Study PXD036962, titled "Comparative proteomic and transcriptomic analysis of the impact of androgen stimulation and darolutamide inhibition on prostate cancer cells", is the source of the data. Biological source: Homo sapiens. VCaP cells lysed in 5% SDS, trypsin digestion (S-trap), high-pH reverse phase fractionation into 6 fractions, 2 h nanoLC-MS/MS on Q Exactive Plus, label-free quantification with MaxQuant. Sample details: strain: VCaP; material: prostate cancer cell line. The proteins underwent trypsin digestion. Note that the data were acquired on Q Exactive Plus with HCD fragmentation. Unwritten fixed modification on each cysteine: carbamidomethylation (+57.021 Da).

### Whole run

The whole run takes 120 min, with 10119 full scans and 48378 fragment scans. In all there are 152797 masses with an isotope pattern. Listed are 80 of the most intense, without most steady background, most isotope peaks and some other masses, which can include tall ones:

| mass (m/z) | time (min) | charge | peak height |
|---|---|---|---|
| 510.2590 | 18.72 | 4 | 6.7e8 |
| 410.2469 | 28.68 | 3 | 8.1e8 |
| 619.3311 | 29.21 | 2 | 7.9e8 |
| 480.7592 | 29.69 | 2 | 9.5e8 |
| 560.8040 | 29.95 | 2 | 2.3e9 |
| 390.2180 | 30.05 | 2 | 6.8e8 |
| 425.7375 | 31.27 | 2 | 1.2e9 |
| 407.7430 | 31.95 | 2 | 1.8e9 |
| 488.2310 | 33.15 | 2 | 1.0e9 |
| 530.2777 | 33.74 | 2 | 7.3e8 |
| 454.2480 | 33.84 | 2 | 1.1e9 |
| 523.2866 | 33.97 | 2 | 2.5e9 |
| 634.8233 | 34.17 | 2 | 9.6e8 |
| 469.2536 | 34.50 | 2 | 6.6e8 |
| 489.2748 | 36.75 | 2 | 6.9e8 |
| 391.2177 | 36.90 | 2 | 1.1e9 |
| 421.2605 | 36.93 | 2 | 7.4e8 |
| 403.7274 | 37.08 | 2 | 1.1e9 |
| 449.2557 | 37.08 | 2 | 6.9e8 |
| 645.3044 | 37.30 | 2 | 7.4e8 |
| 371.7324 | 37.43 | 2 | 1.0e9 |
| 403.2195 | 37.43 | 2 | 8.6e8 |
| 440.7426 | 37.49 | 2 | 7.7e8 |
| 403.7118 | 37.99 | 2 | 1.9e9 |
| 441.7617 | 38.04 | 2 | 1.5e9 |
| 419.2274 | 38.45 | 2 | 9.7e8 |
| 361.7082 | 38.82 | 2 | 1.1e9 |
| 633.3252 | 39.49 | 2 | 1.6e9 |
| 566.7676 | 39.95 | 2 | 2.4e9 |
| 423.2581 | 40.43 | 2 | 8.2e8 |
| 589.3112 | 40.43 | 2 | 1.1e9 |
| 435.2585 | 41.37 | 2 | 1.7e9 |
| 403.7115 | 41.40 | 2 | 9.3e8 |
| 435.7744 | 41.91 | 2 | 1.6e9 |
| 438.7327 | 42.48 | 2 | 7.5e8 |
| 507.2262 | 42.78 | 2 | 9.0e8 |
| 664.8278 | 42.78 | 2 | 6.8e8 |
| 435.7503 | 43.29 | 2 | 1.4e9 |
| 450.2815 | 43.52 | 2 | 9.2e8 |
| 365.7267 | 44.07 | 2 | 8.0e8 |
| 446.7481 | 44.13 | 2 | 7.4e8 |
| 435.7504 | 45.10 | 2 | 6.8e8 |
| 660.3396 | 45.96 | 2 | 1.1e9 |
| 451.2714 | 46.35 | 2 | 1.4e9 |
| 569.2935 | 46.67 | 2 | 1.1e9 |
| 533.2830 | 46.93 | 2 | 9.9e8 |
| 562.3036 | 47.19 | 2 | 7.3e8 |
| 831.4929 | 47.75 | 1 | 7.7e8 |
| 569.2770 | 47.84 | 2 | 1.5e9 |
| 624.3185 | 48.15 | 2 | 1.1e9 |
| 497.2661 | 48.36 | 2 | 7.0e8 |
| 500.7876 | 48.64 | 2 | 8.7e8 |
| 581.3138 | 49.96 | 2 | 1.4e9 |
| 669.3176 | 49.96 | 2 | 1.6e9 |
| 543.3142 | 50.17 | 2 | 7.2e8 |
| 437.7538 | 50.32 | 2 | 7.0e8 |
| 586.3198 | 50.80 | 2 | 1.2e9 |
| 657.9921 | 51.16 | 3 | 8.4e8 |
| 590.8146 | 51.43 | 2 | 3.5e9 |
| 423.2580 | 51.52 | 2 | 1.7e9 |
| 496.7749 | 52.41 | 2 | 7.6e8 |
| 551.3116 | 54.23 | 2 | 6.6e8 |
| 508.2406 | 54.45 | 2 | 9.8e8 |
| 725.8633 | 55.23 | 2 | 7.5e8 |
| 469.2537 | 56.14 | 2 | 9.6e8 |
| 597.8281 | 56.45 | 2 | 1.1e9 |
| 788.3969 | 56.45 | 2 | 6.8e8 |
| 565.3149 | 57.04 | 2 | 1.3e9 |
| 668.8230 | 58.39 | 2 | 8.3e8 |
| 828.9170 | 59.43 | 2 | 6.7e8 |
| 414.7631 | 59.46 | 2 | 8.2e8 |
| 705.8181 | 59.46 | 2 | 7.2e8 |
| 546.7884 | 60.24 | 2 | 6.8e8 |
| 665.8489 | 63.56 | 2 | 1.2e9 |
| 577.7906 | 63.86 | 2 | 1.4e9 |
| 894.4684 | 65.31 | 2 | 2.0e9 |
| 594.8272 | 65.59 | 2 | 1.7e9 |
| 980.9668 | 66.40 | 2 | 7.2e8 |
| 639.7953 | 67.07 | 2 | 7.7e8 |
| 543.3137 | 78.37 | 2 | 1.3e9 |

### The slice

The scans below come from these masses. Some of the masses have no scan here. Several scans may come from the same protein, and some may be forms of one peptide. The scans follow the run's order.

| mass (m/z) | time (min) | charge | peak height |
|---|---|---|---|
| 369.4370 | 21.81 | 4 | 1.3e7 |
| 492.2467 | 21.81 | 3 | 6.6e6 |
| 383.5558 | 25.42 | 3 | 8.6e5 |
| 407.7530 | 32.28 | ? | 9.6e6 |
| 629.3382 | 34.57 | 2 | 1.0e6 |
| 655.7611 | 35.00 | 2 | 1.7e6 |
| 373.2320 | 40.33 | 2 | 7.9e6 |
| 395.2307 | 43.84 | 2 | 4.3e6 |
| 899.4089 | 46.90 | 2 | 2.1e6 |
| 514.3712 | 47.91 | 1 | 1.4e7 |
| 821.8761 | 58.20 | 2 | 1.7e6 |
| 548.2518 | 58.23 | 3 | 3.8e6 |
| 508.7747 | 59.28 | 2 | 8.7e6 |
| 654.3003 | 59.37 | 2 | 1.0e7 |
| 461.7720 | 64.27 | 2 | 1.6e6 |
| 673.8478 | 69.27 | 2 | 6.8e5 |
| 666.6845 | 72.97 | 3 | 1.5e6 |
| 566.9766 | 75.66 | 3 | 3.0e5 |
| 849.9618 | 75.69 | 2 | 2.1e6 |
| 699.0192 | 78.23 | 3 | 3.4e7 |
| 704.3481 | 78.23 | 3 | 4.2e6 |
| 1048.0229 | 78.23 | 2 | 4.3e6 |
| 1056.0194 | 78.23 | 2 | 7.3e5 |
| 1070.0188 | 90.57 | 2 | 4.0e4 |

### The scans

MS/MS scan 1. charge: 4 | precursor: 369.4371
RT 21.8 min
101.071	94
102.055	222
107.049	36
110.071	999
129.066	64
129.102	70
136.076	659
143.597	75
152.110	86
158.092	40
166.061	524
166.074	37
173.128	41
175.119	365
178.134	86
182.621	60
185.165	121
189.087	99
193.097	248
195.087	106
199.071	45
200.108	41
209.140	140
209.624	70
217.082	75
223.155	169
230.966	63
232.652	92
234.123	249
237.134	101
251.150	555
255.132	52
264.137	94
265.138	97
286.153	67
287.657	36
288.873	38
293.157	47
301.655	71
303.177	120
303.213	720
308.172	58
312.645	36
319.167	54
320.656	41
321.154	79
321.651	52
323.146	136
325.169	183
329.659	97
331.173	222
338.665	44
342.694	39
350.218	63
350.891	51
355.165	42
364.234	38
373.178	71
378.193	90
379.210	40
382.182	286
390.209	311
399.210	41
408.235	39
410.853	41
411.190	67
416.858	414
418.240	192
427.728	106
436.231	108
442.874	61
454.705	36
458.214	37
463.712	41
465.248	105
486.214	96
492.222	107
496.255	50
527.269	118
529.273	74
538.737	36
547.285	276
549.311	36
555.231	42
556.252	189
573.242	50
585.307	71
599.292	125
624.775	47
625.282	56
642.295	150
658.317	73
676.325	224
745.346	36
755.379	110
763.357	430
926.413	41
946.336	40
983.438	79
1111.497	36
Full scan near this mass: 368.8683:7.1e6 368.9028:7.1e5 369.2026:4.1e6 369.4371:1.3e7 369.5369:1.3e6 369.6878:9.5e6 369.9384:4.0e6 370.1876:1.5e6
Identified fragments: y1 at 175.119; y2 at 303.213; y2²⁺ at 152.110; y3 at 418.240; y3²⁺ at 209.624; y4 at 547.285; y5 at 676.325; y5²⁺ at 338.665; y6 at 763.357; y6²⁺ at 382.182; y7 at 926.413; y7²⁺ at 463.712; y8 at 983.438; y8²⁺ at 492.222; y10 at 1111.497; y10²⁺ at 556.252; y11²⁺ at 624.775; y11³⁺ at 416.858; b3 at 364.234; b3²⁺ at 182.621; b6 at 549.311; y1-NH3 at 158.092; y2-NH3²⁺ at 143.597; y4-H2O at 529.273; y4-H2O²⁺ at 265.138; y5-H2O at 658.317; y5-H2O²⁺ at 329.659; y6-H2O at 745.346; y6-H2O²⁺ at 373.178; y7-H2O²⁺ at 454.705; b12-NH3²⁺ at 642.295; internal GA-CO at 101.071; internal GA at 129.066; internal SE-CO at 189.087; internal HG at 195.087; internal SE-H2O at 199.071; internal SE at 217.082; internal IHG at 308.172; internal HGAG at 323.146; internal IHGA at 379.210; imm. E at 102.055; imm. H at 110.071; imm. Y at 136.076; y11²⁺+i at 625.282
Match: IIHGAGYSEEDKR
Estimated probability: 0.99
Alternative assignments: none
Source protein: Guanine nucleotide-binding protein subunit alpha-11 (GNA11, P29992)
Probable second peptide in the scan: IHVIDHSGAR (3+, m/z 368.87): b2 at 251.150; y3 at 303.177; b3 at 350.218; y4 at 390.209; y5 at 527.269; y7 at 755.379

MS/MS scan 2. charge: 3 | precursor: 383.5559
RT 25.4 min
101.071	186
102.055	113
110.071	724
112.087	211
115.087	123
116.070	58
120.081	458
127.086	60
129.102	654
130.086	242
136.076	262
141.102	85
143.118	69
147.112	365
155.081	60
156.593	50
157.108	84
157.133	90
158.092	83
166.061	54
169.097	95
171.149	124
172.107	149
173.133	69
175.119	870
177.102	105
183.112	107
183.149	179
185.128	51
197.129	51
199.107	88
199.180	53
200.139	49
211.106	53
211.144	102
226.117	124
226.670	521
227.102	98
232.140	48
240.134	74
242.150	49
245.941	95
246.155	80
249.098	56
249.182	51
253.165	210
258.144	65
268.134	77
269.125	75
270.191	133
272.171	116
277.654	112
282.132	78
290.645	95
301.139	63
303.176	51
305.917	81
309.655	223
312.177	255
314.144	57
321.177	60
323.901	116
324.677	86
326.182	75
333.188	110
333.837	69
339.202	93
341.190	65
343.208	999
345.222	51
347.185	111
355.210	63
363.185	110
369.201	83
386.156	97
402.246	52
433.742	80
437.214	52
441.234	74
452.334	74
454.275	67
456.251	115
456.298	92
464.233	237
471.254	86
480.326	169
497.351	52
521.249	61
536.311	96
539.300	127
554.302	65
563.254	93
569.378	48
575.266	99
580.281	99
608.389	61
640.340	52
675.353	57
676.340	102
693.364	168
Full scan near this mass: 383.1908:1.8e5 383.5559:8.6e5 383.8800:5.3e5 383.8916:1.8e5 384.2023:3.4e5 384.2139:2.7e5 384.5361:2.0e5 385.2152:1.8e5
Identified fragments: y1 at 175.119; y2 at 246.155; y3 at 343.208; y3²⁺ at 172.107; y5 at 569.378; b5 at 580.281; b5²⁺ at 290.645; b6 at 693.364; b6²⁺ at 347.185; y1-H2O at 157.108; y1-NH3 at 158.092; y3-NH3 at 326.182; b2-NH3 at 240.134; b2-H2O²⁺ at 120.081; b5-NH3 at 563.254; b5-NH3²⁺ at 282.132; b6-H2O at 675.353; b6-NH3 at 676.340; internal HGEL at 437.214; imm. Q at 101.071; imm. E at 102.055; imm. H at 110.071; imm. R-NH3 at 112.087
Match: KQHGELLPAR
Estimated probability: 0.99
Alternative assignments: none
Source protein: Bridge-like lipid transfer protein family member 2 (BLTP2, Q14667)

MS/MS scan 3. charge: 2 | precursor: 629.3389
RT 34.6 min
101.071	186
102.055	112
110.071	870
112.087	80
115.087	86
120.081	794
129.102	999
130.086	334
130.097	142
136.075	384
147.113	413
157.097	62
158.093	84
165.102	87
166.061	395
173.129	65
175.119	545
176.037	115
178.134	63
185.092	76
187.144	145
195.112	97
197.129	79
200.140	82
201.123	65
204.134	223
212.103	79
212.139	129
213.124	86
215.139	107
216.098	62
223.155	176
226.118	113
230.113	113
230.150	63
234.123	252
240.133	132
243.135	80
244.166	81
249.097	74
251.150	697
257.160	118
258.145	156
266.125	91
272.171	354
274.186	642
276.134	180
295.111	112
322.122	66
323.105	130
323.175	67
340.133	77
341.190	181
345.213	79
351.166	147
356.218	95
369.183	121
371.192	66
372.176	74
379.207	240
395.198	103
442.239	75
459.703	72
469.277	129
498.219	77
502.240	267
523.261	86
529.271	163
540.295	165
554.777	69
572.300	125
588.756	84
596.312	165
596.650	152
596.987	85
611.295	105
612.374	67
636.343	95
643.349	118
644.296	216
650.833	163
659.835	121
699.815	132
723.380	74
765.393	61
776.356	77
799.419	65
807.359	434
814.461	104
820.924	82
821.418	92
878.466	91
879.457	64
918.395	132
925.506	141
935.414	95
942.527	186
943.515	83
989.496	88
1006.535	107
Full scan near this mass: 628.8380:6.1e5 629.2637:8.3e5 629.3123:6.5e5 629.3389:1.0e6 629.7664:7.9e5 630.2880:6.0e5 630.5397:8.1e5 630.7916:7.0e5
Identified fragments: y1 at 147.113; y3 at 395.198; y4 at 523.261; y5 at 636.343; y6 at 765.393; y7 at 878.466; y8 at 1006.535; y9²⁺ at 572.300; b2 at 251.150; b3 at 379.207; y1-H2O at 129.102; y1-NH3 at 130.086; y2-CH4SO at 230.150; y8-CH4SO at 942.527; y8-NH3 at 989.496; y9-CH4SO²⁺ at 540.295; a2 at 223.155; internal LEL at 356.218; internal QLE at 371.192; imm. Q at 101.071; imm. E at 102.055; imm. H at 110.071
Match: IHQLELQTM(+15.99)K isolated at M+1
Estimated probability: 0.99
Alternative assignments: none
Source protein: A-kinase anchor protein 9 (AKAP9, Q99996)

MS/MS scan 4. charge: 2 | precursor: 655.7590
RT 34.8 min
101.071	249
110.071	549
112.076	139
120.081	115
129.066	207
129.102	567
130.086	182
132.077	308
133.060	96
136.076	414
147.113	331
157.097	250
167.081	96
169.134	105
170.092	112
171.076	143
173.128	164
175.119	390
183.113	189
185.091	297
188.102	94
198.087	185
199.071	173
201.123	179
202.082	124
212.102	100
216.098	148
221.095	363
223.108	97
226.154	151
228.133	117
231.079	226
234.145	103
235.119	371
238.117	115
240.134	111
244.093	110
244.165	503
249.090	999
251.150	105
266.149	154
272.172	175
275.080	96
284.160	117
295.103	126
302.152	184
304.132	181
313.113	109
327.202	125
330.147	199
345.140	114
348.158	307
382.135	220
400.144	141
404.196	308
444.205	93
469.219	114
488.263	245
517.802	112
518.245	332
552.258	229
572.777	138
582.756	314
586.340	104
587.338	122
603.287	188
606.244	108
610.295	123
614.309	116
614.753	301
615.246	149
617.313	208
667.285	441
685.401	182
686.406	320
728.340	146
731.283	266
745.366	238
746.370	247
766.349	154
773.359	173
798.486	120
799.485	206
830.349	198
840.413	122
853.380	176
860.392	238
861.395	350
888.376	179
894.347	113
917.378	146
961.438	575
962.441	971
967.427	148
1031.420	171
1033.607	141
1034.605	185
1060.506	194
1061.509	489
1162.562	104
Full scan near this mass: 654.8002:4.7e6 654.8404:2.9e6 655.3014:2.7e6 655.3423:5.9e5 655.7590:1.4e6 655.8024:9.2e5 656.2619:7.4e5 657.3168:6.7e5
Identified fragments: y1 at 175.119; y3 at 469.219; y5 at 731.283; y6 at 894.347; b2 at 216.098; y4-CH4SO at 552.258; y5-CH4SO at 667.285; y6-CH4SO at 830.349; y7-CH4SO at 917.378; y8-CH4SO at 1031.420; b2-H2O at 198.087; b2-NH3 at 199.071; b3-NH3 at 313.113; b4-NH3 at 400.144; a1 at 101.071; a2 at 188.102; imm. F at 120.081; imm. Y at 136.076
Match: QSNSYDM(+15.99)FM(+15.99)R
Estimated probability: 0.90
Alternative assignments: none
Source protein: Aspartate--tRNA ligase, cytoplasmic (DARS1, P14868)

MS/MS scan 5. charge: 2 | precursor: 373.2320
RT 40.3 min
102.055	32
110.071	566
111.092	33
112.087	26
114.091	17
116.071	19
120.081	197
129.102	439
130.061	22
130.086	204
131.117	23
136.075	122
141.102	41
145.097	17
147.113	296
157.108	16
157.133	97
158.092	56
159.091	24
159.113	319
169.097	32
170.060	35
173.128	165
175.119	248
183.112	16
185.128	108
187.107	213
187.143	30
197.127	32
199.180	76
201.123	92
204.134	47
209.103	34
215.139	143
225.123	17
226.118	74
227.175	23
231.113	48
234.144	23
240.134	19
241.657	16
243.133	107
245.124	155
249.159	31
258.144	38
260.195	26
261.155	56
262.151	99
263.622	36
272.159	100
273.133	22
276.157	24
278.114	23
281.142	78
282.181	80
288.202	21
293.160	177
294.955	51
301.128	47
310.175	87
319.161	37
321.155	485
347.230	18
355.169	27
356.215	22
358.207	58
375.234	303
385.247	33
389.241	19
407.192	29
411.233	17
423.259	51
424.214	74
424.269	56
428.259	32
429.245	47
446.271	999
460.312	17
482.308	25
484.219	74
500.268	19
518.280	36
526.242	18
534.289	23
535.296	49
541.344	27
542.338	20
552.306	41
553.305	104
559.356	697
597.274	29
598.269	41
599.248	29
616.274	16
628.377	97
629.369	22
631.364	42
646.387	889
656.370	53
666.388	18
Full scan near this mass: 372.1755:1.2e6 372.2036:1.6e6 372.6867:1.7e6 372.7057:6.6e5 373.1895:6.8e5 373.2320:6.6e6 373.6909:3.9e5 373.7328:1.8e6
Identified fragments: y1 at 175.119; y2 at 262.151; y3 at 375.234; y4 at 446.271; y5 at 559.356; y6 at 646.387; b2 at 187.107; y1-H2O at 157.108; y1-NH3 at 158.092; y2-NH3 at 245.124; y3-NH3 at 358.207; y4-H2O at 428.259; y4-NH3 at 429.245; y5-H2O at 541.344; y6-H2O at 628.377; b2-H2O at 169.097; b3-H2O at 282.181; a2 at 159.113; internal IA-CO at 157.133; internal SI-CO at 173.128; internal SI-H2O at 183.112; internal IA at 185.128; internal SI at 201.123; internal SIA at 272.159; imm. R-NH3 at 112.087
Match: VSIAISR
Estimated probability: 0.99
Alternative assignments: none
Source protein: A-kinase anchor protein 9 (AKAP9, Q99996)

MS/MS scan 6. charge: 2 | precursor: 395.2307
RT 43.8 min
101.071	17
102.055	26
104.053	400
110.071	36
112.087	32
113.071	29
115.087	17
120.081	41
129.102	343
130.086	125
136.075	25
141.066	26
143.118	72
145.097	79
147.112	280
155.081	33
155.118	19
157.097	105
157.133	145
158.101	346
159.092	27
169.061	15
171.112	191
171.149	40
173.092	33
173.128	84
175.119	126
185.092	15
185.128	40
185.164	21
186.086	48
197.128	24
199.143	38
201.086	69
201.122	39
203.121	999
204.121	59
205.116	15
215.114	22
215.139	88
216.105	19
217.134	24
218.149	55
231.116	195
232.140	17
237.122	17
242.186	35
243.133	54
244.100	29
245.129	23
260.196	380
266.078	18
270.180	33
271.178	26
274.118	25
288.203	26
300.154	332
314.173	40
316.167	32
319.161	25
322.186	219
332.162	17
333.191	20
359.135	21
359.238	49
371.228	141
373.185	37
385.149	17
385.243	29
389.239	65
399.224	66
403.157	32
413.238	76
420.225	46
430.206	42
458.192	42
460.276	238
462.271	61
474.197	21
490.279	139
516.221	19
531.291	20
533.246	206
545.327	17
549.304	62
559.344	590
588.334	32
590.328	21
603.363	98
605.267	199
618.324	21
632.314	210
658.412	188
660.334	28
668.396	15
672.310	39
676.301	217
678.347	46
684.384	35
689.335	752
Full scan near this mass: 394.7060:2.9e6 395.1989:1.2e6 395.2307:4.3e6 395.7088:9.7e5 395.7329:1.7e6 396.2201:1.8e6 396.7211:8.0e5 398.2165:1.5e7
Identified fragments: y1 at 147.112; y2 at 260.196; y3 at 389.239; y4 at 460.276; y5 at 559.344; y6 at 658.412; b2 at 231.116; y1-H2O at 129.102; y1-NH3 at 130.086; y2-H2O at 242.186; y3-H2O at 371.228; a2 at 203.121; internal VVA at 270.180; internal VAE at 300.154; internal AEL at 314.173; internal VVAE at 399.224; internal VAEL at 413.238; imm. E at 102.055; imm. M at 104.053
Match: MVVAELK
Estimated probability: 0.99
Alternative assignments: none
Source protein: A-kinase anchor protein 9 (AKAP9, Q99996)

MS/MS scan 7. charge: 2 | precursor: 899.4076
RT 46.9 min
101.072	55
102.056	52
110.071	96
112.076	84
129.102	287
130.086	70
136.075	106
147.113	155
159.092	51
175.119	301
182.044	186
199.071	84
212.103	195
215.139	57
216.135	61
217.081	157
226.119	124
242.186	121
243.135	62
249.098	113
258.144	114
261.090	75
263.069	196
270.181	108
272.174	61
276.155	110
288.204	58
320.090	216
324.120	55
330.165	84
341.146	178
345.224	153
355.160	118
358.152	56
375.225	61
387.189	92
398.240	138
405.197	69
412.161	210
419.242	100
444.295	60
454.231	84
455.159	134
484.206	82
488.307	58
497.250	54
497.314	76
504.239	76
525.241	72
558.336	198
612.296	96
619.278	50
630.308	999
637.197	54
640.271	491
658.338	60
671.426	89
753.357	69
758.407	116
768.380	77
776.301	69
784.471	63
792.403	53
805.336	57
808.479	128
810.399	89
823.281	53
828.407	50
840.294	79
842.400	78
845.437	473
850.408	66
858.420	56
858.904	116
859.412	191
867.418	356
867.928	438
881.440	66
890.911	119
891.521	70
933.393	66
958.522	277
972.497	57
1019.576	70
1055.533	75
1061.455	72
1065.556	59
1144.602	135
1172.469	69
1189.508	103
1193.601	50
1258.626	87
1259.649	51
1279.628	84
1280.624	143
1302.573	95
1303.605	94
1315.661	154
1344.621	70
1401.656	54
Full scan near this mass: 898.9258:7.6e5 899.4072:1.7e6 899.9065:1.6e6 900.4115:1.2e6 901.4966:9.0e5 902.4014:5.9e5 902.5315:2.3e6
Identified fragments: y1 at 147.113; y2 at 276.155; y3 at 405.197; y5 at 630.308; y6 at 758.407; y7 at 845.437; y8 at 958.522; y9 at 1144.602; y10 at 1258.626; y11 at 1315.661; y11²⁺ at 658.338; y13²⁺ at 768.380; b2 at 263.069; b3 at 320.090; b7 at 840.294; y1-H2O at 129.102; y1-NH3 at 130.086; y2-H2O at 258.144; y3-H2O at 387.189; y5-H2O at 612.296; y7-NH3 at 828.407; b2-CH4SO at 199.071; b6-NH3 at 637.197; b7-CH4SO at 776.301; b7-NH3 at 823.281; internal PQE at 355.160; internal GNW at 358.152; internal PQEE at 484.206; imm. Q at 101.072; imm. E at 102.056; imm. Y at 136.075; imm. W at 159.092
Match: DM(+15.99)GYGNWISKPQEEK
Estimated probability: 0.99
Alternative assignments: none
Source protein: Double-stranded RNA-specific adenosine deaminase (ADAR, P55265)
Probable second peptide in the scan: SELEEQQM(+15.99)HLNVGLR (2+, m/z 899.94): y1 at 175.119; b2 at 217.081; y2 at 288.204; b3 at 330.165; y3 at 345.224; y4 at 444.295; y5 at 558.336; y7 at 808.479

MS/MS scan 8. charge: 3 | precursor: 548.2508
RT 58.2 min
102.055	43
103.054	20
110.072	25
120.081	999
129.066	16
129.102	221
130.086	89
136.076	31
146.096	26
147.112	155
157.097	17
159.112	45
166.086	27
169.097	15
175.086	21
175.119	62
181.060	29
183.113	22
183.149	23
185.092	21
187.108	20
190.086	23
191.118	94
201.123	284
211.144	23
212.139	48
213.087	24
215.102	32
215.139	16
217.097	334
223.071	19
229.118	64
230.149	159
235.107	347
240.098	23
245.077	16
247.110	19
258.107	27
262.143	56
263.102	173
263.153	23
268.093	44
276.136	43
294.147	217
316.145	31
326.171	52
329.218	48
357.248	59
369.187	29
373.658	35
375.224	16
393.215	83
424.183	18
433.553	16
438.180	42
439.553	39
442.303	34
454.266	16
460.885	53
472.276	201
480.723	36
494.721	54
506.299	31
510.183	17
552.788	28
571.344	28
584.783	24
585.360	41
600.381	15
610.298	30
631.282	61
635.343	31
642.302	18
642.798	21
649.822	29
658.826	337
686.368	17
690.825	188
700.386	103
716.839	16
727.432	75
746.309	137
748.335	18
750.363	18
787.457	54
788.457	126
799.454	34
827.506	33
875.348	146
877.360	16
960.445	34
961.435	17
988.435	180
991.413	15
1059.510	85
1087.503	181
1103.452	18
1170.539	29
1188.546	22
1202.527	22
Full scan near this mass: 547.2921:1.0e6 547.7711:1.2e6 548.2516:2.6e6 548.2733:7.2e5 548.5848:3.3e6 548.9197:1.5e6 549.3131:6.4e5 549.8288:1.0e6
Identified fragments: y1 at 147.112; y2 at 294.147; y3 at 393.215; y4 at 506.299; y5 at 635.343; y6 at 750.363; y9²⁺ at 584.783; y10²⁺ at 642.302; y11²⁺ at 690.825; y11³⁺ at 460.885; y12²⁺ at 748.335; b2 at 263.102; b5 at 631.282; b5²⁺ at 316.145; y1-H2O at 129.102; y1-NH3 at 130.086; y2-CH4SO at 230.149; y2-H2O at 276.136; y3-CH4SO at 329.218; y4-CH4SO at 442.303; y5-CH4SO at 571.344; y6-CH4SO at 686.368; y9-CH4SO²⁺ at 552.788; y10-CH4SO²⁺ at 610.298; y11-CH4SO²⁺ at 658.826; a2 at 235.107; internal PDR at 369.187; internal PDRFDD at 746.309; imm. E at 102.055; imm. F at 120.081; y10²⁺+i at 642.798
Match: FDPDRFDDELVM(+15.99)K
Estimated probability: 0.99
Alternative assignments: none
Source protein: Cytochrome P450 20A1 (CYP20A1, Q6UW02)

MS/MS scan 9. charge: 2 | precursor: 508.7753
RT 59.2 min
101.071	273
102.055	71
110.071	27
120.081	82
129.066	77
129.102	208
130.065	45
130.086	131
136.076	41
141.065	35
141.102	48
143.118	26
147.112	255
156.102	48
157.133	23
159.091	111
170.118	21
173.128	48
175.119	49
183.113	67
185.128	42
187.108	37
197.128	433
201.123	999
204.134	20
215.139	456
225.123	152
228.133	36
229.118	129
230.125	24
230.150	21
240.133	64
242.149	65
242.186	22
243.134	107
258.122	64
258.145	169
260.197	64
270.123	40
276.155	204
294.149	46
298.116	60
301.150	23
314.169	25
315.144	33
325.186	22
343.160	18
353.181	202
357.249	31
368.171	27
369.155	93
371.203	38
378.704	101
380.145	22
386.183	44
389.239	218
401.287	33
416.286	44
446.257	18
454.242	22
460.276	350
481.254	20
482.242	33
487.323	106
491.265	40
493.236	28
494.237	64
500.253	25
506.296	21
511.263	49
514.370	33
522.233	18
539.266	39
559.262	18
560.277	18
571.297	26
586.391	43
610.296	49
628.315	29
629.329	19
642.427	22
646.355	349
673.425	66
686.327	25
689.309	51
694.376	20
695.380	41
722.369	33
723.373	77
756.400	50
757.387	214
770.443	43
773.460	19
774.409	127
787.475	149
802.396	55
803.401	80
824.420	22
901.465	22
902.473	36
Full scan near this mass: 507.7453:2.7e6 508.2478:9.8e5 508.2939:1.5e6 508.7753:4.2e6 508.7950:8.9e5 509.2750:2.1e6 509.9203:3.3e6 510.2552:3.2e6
Identified fragments: y1 at 147.112; y2 at 276.155; y3 at 389.239; y4 at 460.276; y5 at 646.355; y6 at 774.409; b2 at 243.134; y1-H2O at 129.102; y1-NH3 at 130.086; y2-H2O at 258.145; y5-NH3 at 629.329; y6-H2O at 756.400; y6-NH3 at 757.387; y6-H2O²⁺ at 378.704; b2-H2O at 225.123; b3-H2O at 353.181; b5-H2O at 610.296; a1 at 102.055; a2 at 215.139; internal AL-CO at 157.133; internal AL at 185.128; internal LQ at 242.149; internal WA at 258.122; internal ALE at 314.169; internal QW at 315.144; internal QWA at 386.183; internal WALE at 500.253; imm. Q at 101.071; imm. W at 159.091
Match: ELQWALEK
Estimated probability: 0.99
Alternative assignments: none
Source protein: A-kinase anchor protein 9 (AKAP9, Q99996)

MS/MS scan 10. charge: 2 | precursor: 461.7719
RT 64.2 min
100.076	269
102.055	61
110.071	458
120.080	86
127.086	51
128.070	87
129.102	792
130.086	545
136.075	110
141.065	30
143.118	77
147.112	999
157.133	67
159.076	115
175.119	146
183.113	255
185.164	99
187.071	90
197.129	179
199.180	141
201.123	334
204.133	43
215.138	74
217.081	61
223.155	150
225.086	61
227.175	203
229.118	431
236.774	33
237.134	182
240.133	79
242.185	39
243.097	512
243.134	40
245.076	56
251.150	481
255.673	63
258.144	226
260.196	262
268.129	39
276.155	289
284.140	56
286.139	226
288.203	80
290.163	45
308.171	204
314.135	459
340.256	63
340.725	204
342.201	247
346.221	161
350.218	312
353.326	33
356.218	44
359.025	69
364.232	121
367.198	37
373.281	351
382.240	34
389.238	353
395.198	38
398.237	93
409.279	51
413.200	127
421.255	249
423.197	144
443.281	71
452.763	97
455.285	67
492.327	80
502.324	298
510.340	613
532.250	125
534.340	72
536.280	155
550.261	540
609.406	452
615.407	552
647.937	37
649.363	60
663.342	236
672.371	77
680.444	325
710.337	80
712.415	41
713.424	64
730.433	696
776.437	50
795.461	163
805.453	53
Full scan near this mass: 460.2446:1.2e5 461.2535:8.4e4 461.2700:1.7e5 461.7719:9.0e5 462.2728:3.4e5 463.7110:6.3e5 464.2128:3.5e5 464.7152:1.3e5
Identified fragments: y1 at 147.112; y2 at 260.196; y3 at 373.281; b2 at 201.123; b4 at 550.261; b5 at 663.342; b6 at 776.437; y1-H2O at 129.102; y1-NH3 at 130.086; y2-H2O at 242.185; b2-H2O at 183.113; b4-H2O at 532.250; prec-H2O²⁺ at 452.763; imm. Y at 136.075
Match: SLWYLIK
Estimated probability: 0.35
Alternative assignments: none
Source protein: Short transient receptor potential channel 4 (TRPC4, Q9UBN4), if the peptide is right

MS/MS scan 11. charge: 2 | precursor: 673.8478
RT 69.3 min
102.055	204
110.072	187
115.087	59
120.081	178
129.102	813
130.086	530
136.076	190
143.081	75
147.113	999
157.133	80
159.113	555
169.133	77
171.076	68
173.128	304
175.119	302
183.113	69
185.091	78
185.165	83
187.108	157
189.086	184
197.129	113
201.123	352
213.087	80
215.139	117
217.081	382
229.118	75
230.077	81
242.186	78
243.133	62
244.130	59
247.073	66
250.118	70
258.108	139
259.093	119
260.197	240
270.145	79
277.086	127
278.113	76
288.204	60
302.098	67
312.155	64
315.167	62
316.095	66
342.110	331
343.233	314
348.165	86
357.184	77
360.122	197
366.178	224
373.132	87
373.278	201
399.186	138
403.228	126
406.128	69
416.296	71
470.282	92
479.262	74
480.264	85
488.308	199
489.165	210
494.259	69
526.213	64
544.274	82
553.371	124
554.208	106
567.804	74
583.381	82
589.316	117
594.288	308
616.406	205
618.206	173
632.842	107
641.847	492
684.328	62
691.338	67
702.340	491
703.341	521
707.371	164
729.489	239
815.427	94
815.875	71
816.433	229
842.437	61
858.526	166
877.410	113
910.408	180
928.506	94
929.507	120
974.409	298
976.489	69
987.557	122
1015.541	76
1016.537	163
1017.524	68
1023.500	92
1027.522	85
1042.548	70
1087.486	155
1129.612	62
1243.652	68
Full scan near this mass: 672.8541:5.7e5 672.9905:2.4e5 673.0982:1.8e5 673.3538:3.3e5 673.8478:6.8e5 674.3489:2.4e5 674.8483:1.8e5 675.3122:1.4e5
Identified fragments: y1 at 147.113; y2 at 260.197; y3 at 373.278; y4 at 488.308; y5 at 616.406; y6 at 729.489; y7 at 858.526; y8 at 987.557; y9²⁺ at 567.804; b2 at 213.087; b3 at 360.122; b4 at 489.165; b5 at 618.206; b8 at 974.409; b9 at 1087.486; y1-H2O at 129.102; y1-NH3 at 130.086; y2-H2O at 242.186; b3-H2O at 342.110; b5-CH4SO at 554.208; b8-CH4SO at 910.408; b9-CH4SO at 1023.500; a2 at 185.091; prec-CH4SO²⁺ at 641.847; internal M(+15.99)EE at 406.128; imm. E at 102.055
Match: (-17.03)-QTM(+15.99)EELKDLLK
Estimated probability: 0.99
Alternative assignments: none
Source protein: Hepatocyte growth factor-regulated tyrosine kinase substrate (HGS, O14964)
Probable second peptide in the scan: SEISLLPSDIDR (2+, m/z 672.85): y1 at 175.119; b2 at 217.081; y3 at 403.228; y6 at 702.340; y7 at 815.427; y8 at 928.506; y9 at 1015.541

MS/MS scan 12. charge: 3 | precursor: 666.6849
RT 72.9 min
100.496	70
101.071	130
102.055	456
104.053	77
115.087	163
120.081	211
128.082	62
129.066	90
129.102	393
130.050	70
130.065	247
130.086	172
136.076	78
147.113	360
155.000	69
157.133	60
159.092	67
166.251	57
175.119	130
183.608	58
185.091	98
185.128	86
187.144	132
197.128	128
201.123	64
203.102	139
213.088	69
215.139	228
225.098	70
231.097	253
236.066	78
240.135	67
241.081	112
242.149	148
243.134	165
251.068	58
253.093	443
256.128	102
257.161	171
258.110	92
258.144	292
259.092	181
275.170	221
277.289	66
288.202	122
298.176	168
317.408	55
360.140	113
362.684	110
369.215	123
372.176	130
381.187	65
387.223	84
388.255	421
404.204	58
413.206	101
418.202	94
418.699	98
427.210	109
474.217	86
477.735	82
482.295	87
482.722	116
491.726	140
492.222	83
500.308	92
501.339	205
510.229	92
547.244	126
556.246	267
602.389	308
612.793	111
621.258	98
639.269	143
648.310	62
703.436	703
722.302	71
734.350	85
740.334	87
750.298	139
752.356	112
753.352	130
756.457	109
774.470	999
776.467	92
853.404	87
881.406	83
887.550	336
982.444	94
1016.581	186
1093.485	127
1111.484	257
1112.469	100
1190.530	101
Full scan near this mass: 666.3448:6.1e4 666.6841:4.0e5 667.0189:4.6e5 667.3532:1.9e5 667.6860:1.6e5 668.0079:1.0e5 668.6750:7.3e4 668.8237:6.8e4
Identified fragments: y1 at 147.113; y2 at 275.170; y3 at 388.255; y4 at 501.339; y5 at 602.389; y6 at 703.436; y7 at 774.470; y8 at 887.550; y9 at 1016.581; b2 at 253.093; b3 at 381.187; b4 at 510.229; b5 at 639.269; b6 at 752.356; b7 at 853.404; b7²⁺ at 427.210; b8 at 982.444; b8²⁺ at 491.726; b9 at 1111.484; b9²⁺ at 556.246; b10²⁺ at 612.793; b11²⁺ at 648.310; y1-H2O at 129.102; y1-NH3 at 130.086; y2-H2O at 257.161; y2-NH3 at 258.144; y7-H2O at 756.457; b4-H2O at 492.222; b5-H2O at 621.258; b6-H2O at 734.350; b7-H2O²⁺ at 418.202; b8-H2O²⁺ at 482.722; b9-H2O at 1093.485; b9-H2O²⁺ at 547.244; a2 at 225.098; internal LA-CO at 157.133; internal TT-H2O at 185.091; internal LA at 185.128; internal LT-CO at 187.144; internal LT-H2O at 197.128; internal TT at 203.102; internal TE-H2O at 213.088; internal LT at 215.139; internal TE at 231.097; internal EE-H2O at 241.081; internal LQ at 242.149; internal EL at 243.134; internal EE at 259.092; internal TEE at 360.140; internal EEL at 372.176; internal LATT at 387.223; imm. Q at 101.071; imm. E at 102.055
Match: DHKEELTEELATTILQK
Estimated probability: 0.99
Alternative assignments: none
Source protein: Rab effector MyRIP (MYRIP, Q8NFW9)

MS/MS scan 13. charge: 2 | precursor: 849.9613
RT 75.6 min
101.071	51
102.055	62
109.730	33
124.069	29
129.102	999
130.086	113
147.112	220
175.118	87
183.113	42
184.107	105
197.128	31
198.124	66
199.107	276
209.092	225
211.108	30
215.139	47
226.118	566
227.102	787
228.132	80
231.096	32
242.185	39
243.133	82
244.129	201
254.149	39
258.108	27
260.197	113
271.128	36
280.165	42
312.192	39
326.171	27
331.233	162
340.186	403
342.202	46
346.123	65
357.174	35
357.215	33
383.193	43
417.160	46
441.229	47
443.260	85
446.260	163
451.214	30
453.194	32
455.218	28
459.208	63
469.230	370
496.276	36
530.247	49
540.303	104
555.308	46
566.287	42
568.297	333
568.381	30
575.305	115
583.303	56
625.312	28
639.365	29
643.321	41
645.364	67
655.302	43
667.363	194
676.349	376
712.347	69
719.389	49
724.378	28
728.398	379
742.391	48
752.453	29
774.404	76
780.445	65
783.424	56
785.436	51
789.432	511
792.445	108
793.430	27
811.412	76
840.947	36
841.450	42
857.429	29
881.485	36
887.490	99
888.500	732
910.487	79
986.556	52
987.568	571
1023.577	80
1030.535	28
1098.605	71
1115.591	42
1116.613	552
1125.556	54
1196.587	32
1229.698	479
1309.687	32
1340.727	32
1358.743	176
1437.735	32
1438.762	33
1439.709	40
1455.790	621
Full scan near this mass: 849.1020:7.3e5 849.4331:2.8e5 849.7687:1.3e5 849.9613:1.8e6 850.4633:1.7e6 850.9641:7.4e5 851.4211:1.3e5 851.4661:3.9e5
Identified fragments: y1 at 147.112; y2 at 260.197; y3 at 331.233; y4 at 446.260; y5 at 575.305; y6 at 676.349; y7 at 789.432; y8 at 888.500; y9 at 987.568; y10 at 1116.613; y11 at 1229.698; y12 at 1358.743; y13 at 1455.790; y13²⁺ at 728.398; y14²⁺ at 792.445; b2 at 244.129; b5 at 583.303; b6 at 712.347; b7 at 811.412; b8 at 910.487; b9 at 1023.577; y1-H2O at 129.102; y1-NH3 at 130.086; y2-H2O at 242.185; y10-H2O at 1098.605; y12-H2O at 1340.727; y13-NH3 at 1438.762; y13-H2O²⁺ at 719.389; b2-H2O at 226.118; b2-NH3 at 227.102; b4-NH3 at 453.194; a5 at 555.308; a7 at 783.424; prec-H2O²⁺ at 840.947; prec-NH3²⁺ at 841.450; internal LT-H2O at 197.128; internal LT at 215.139; internal TE at 231.096; internal EL at 243.133; internal PEL at 340.186; internal LEV at 342.202; internal TED at 346.123; internal TEDA at 417.160; internal LTED at 459.208; internal PELE at 469.230; internal PELEV at 568.297; internal PELEVV at 667.363; imm. E at 102.055
Match: DKPELEVVLTEDALK
Estimated probability: 0.99
Alternative assignments: none
Source protein: A-kinase anchor protein 9 (AKAP9, Q99996)
Probable second peptide in the scan: LNEELKVDEETQEVLENLKDR (3+, m/z 848.43): y1 at 175.118; b2 at 228.132; b3 at 357.174; y5 at 645.364; y6 at 774.404; y7 at 887.490; y8 at 986.556

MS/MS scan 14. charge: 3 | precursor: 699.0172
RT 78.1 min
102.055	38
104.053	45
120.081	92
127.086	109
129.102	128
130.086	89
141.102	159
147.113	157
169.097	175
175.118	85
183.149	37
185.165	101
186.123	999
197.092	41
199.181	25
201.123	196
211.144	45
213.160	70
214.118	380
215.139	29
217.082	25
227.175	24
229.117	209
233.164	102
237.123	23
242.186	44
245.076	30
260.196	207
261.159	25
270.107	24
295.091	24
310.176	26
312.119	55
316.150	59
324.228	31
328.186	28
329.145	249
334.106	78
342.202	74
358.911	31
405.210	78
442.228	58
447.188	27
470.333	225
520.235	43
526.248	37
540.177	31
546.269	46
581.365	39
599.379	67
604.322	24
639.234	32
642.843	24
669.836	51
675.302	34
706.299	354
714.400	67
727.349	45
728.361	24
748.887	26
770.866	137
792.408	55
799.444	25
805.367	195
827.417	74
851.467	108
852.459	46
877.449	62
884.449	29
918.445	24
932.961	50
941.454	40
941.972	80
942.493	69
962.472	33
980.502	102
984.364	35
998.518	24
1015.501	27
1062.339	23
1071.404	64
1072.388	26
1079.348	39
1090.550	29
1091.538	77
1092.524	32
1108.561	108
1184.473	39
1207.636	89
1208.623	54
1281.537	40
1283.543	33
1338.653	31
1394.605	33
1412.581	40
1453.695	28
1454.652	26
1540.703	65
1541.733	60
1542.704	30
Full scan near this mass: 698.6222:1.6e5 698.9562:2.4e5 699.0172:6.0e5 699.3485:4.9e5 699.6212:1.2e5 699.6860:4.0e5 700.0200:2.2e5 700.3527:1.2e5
Identified fragments: y1 at 147.113; y2 at 260.196; y4 at 470.333; y5 at 599.379; y6 at 714.400; y7 at 851.467; y8 at 980.502; y9 at 1108.561; y10 at 1207.636; y10²⁺ at 604.322; y11 at 1338.653; y11²⁺ at 669.836; y12 at 1453.695; y12²⁺ at 727.349; y13 at 1540.703; y13²⁺ at 770.866; y14²⁺ at 827.417; y16²⁺ at 941.454; b2 at 214.118; b3 at 329.145; b4 at 442.228; b16²⁺ at 918.445; y1-H2O at 129.102; y1-NH3 at 130.086; y2-H2O at 242.186; y5-H2O at 581.365; y9-H2O at 1090.550; y9-NH3 at 1091.538; y9-NH3²⁺ at 546.269; y16-NH3²⁺ at 932.961; b2-NH3 at 197.092; b3-NH3 at 312.119; a2 at 186.123; internal PI-CO at 183.149; internal LL-CO at 199.181; internal LS at 201.123; internal PI at 211.144; internal DE-CO at 217.082; internal LL at 227.175; internal DL at 229.117; internal DE at 245.076; internal LSD at 316.150; internal PIL at 324.228; internal VDL at 328.186; internal SDM at 334.106; internal DLL at 342.202; internal LSDM at 447.188; imm. E at 102.055; imm. M at 104.053
Match: NVDLLSDMVQEHDEPILK
Estimated probability: 0.99
Alternative assignments: none
Source protein: Nucleosome assembly protein 1-like 1 (NAP1L1, P55209)

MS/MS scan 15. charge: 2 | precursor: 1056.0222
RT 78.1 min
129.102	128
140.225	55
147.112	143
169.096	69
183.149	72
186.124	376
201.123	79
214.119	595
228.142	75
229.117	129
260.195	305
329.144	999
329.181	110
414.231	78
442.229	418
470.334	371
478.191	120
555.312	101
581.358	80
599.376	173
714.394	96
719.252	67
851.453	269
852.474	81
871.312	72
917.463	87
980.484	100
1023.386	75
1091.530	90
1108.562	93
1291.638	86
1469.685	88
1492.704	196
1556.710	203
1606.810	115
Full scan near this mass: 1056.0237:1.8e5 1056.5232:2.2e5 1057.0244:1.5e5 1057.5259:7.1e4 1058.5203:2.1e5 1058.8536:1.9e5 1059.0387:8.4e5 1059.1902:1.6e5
Compared with scan 14, this peptide measures about 16.00 Da heavier. The peaks in common include scan 14's b4, y1, y2, y4, y5, y6, y7 and y9. Shifted by that mass: scan 14's y12 to 1469.685, y13 to 1556.710.
Identified fragments: y1 at 147.112; y2 at 260.195; y4 at 470.334; y5 at 599.376; y6 at 714.394; y7 at 851.453; y9 at 1108.562; y12 at 1469.685; y13 at 1556.710; b2 at 214.119; b3 at 329.144; b4 at 442.229; b5 at 555.312; y1-H2O at 129.102; y5-H2O at 581.358; y9-NH3 at 1091.530; a2 at 186.124; a4 at 414.231; internal LS at 201.123; internal DL at 229.117
Match: NVDLLSDM(+15.99)VQEHDEPILK
Estimated probability: 0.99
Alternative assignments: none
Source protein: Nucleosome assembly protein 1-like 1 (NAP1L1, P55209)

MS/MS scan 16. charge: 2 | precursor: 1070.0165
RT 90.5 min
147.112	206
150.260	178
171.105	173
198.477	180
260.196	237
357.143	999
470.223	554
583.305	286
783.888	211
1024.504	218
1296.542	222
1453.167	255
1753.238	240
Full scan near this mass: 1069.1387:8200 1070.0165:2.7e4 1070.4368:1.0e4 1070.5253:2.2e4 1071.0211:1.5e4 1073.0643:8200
Identified fragments: y1 at 147.112; y2 at 260.196; b3 at 357.143; b4 at 470.223; b5 at 583.305
Match: (+27.99)-NVDLLSDM(+15.99)VQEHDEPILK
Estimated probability: 0.40
Alternative assignments: none
Source protein: Nucleosome assembly protein 1-like 1 (NAP1L1, P55209), if the peptide is right

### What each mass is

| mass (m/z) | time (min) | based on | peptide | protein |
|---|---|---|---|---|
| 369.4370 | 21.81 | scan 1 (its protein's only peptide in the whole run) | IIHGAGYSEEDKR | GNA11 (rests on one peptide) |
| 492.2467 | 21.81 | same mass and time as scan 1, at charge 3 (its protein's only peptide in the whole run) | IIHGAGYSEEDKR | GNA11 (rests on one peptide) |
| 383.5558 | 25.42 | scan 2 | KQHGELLPAR | BLTP2 |
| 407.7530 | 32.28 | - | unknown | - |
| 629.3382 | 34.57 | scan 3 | IHQLELQTM(+15.99)K isolated at M+1 | AKAP9 |
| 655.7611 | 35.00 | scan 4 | QSNSYDM(+15.99)FM(+15.99)R | DARS1 |
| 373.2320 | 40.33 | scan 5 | VSIAISR | AKAP9 |
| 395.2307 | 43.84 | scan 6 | MVVAELK | AKAP9 |
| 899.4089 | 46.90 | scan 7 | DM(+15.99)GYGNWISKPQEEK | ADAR |
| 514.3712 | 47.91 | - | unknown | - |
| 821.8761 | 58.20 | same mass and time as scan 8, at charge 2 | FDPDRFDDELVM(+15.99)K | CYP20A1 |
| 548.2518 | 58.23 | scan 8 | FDPDRFDDELVM(+15.99)K | CYP20A1 |
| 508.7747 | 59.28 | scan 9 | ELQWALEK | AKAP9 |
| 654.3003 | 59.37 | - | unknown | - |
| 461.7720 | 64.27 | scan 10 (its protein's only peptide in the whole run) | SLWYLIK (only a guess) | TRPC4, if the peptide is right (rests on one peptide) |
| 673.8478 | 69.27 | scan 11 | (-17.03)-QTM(+15.99)EELKDLLK | HGS |
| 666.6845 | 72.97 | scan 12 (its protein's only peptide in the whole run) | DHKEELTEELATTILQK | MYRIP (rests on one peptide) |
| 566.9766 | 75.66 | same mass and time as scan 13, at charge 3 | DKPELEVVLTEDALK | AKAP9 |
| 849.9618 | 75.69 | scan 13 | DKPELEVVLTEDALK | AKAP9 |
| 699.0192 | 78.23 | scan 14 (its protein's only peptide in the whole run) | NVDLLSDMVQEHDEPILK | NAP1L1 (rests on one peptide) |
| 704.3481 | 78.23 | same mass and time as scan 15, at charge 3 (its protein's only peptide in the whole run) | NVDLLSDM(+15.99)VQEHDEPILK | NAP1L1 (rests on one peptide) |
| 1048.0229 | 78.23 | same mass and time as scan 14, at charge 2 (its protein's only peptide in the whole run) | NVDLLSDMVQEHDEPILK | NAP1L1 (rests on one peptide) |
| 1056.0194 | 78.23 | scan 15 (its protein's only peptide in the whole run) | NVDLLSDM(+15.99)VQEHDEPILK | NAP1L1 (rests on one peptide) |
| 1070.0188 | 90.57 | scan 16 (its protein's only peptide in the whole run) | (+27.99)-NVDLLSDM(+15.99)VQEHDEPILK (only a guess) | NAP1L1, if the peptide is right (rests on one peptide) |

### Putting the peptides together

- Scans 3, 5, 6, 9 and 13: 5 peptides of A-kinase anchor protein 9 (AKAP9, Q99996). These scans cover residues 1164-1173, 2461-2475, 3159-3165, 3219-3226 and 3771-3777 of its 3907 residues.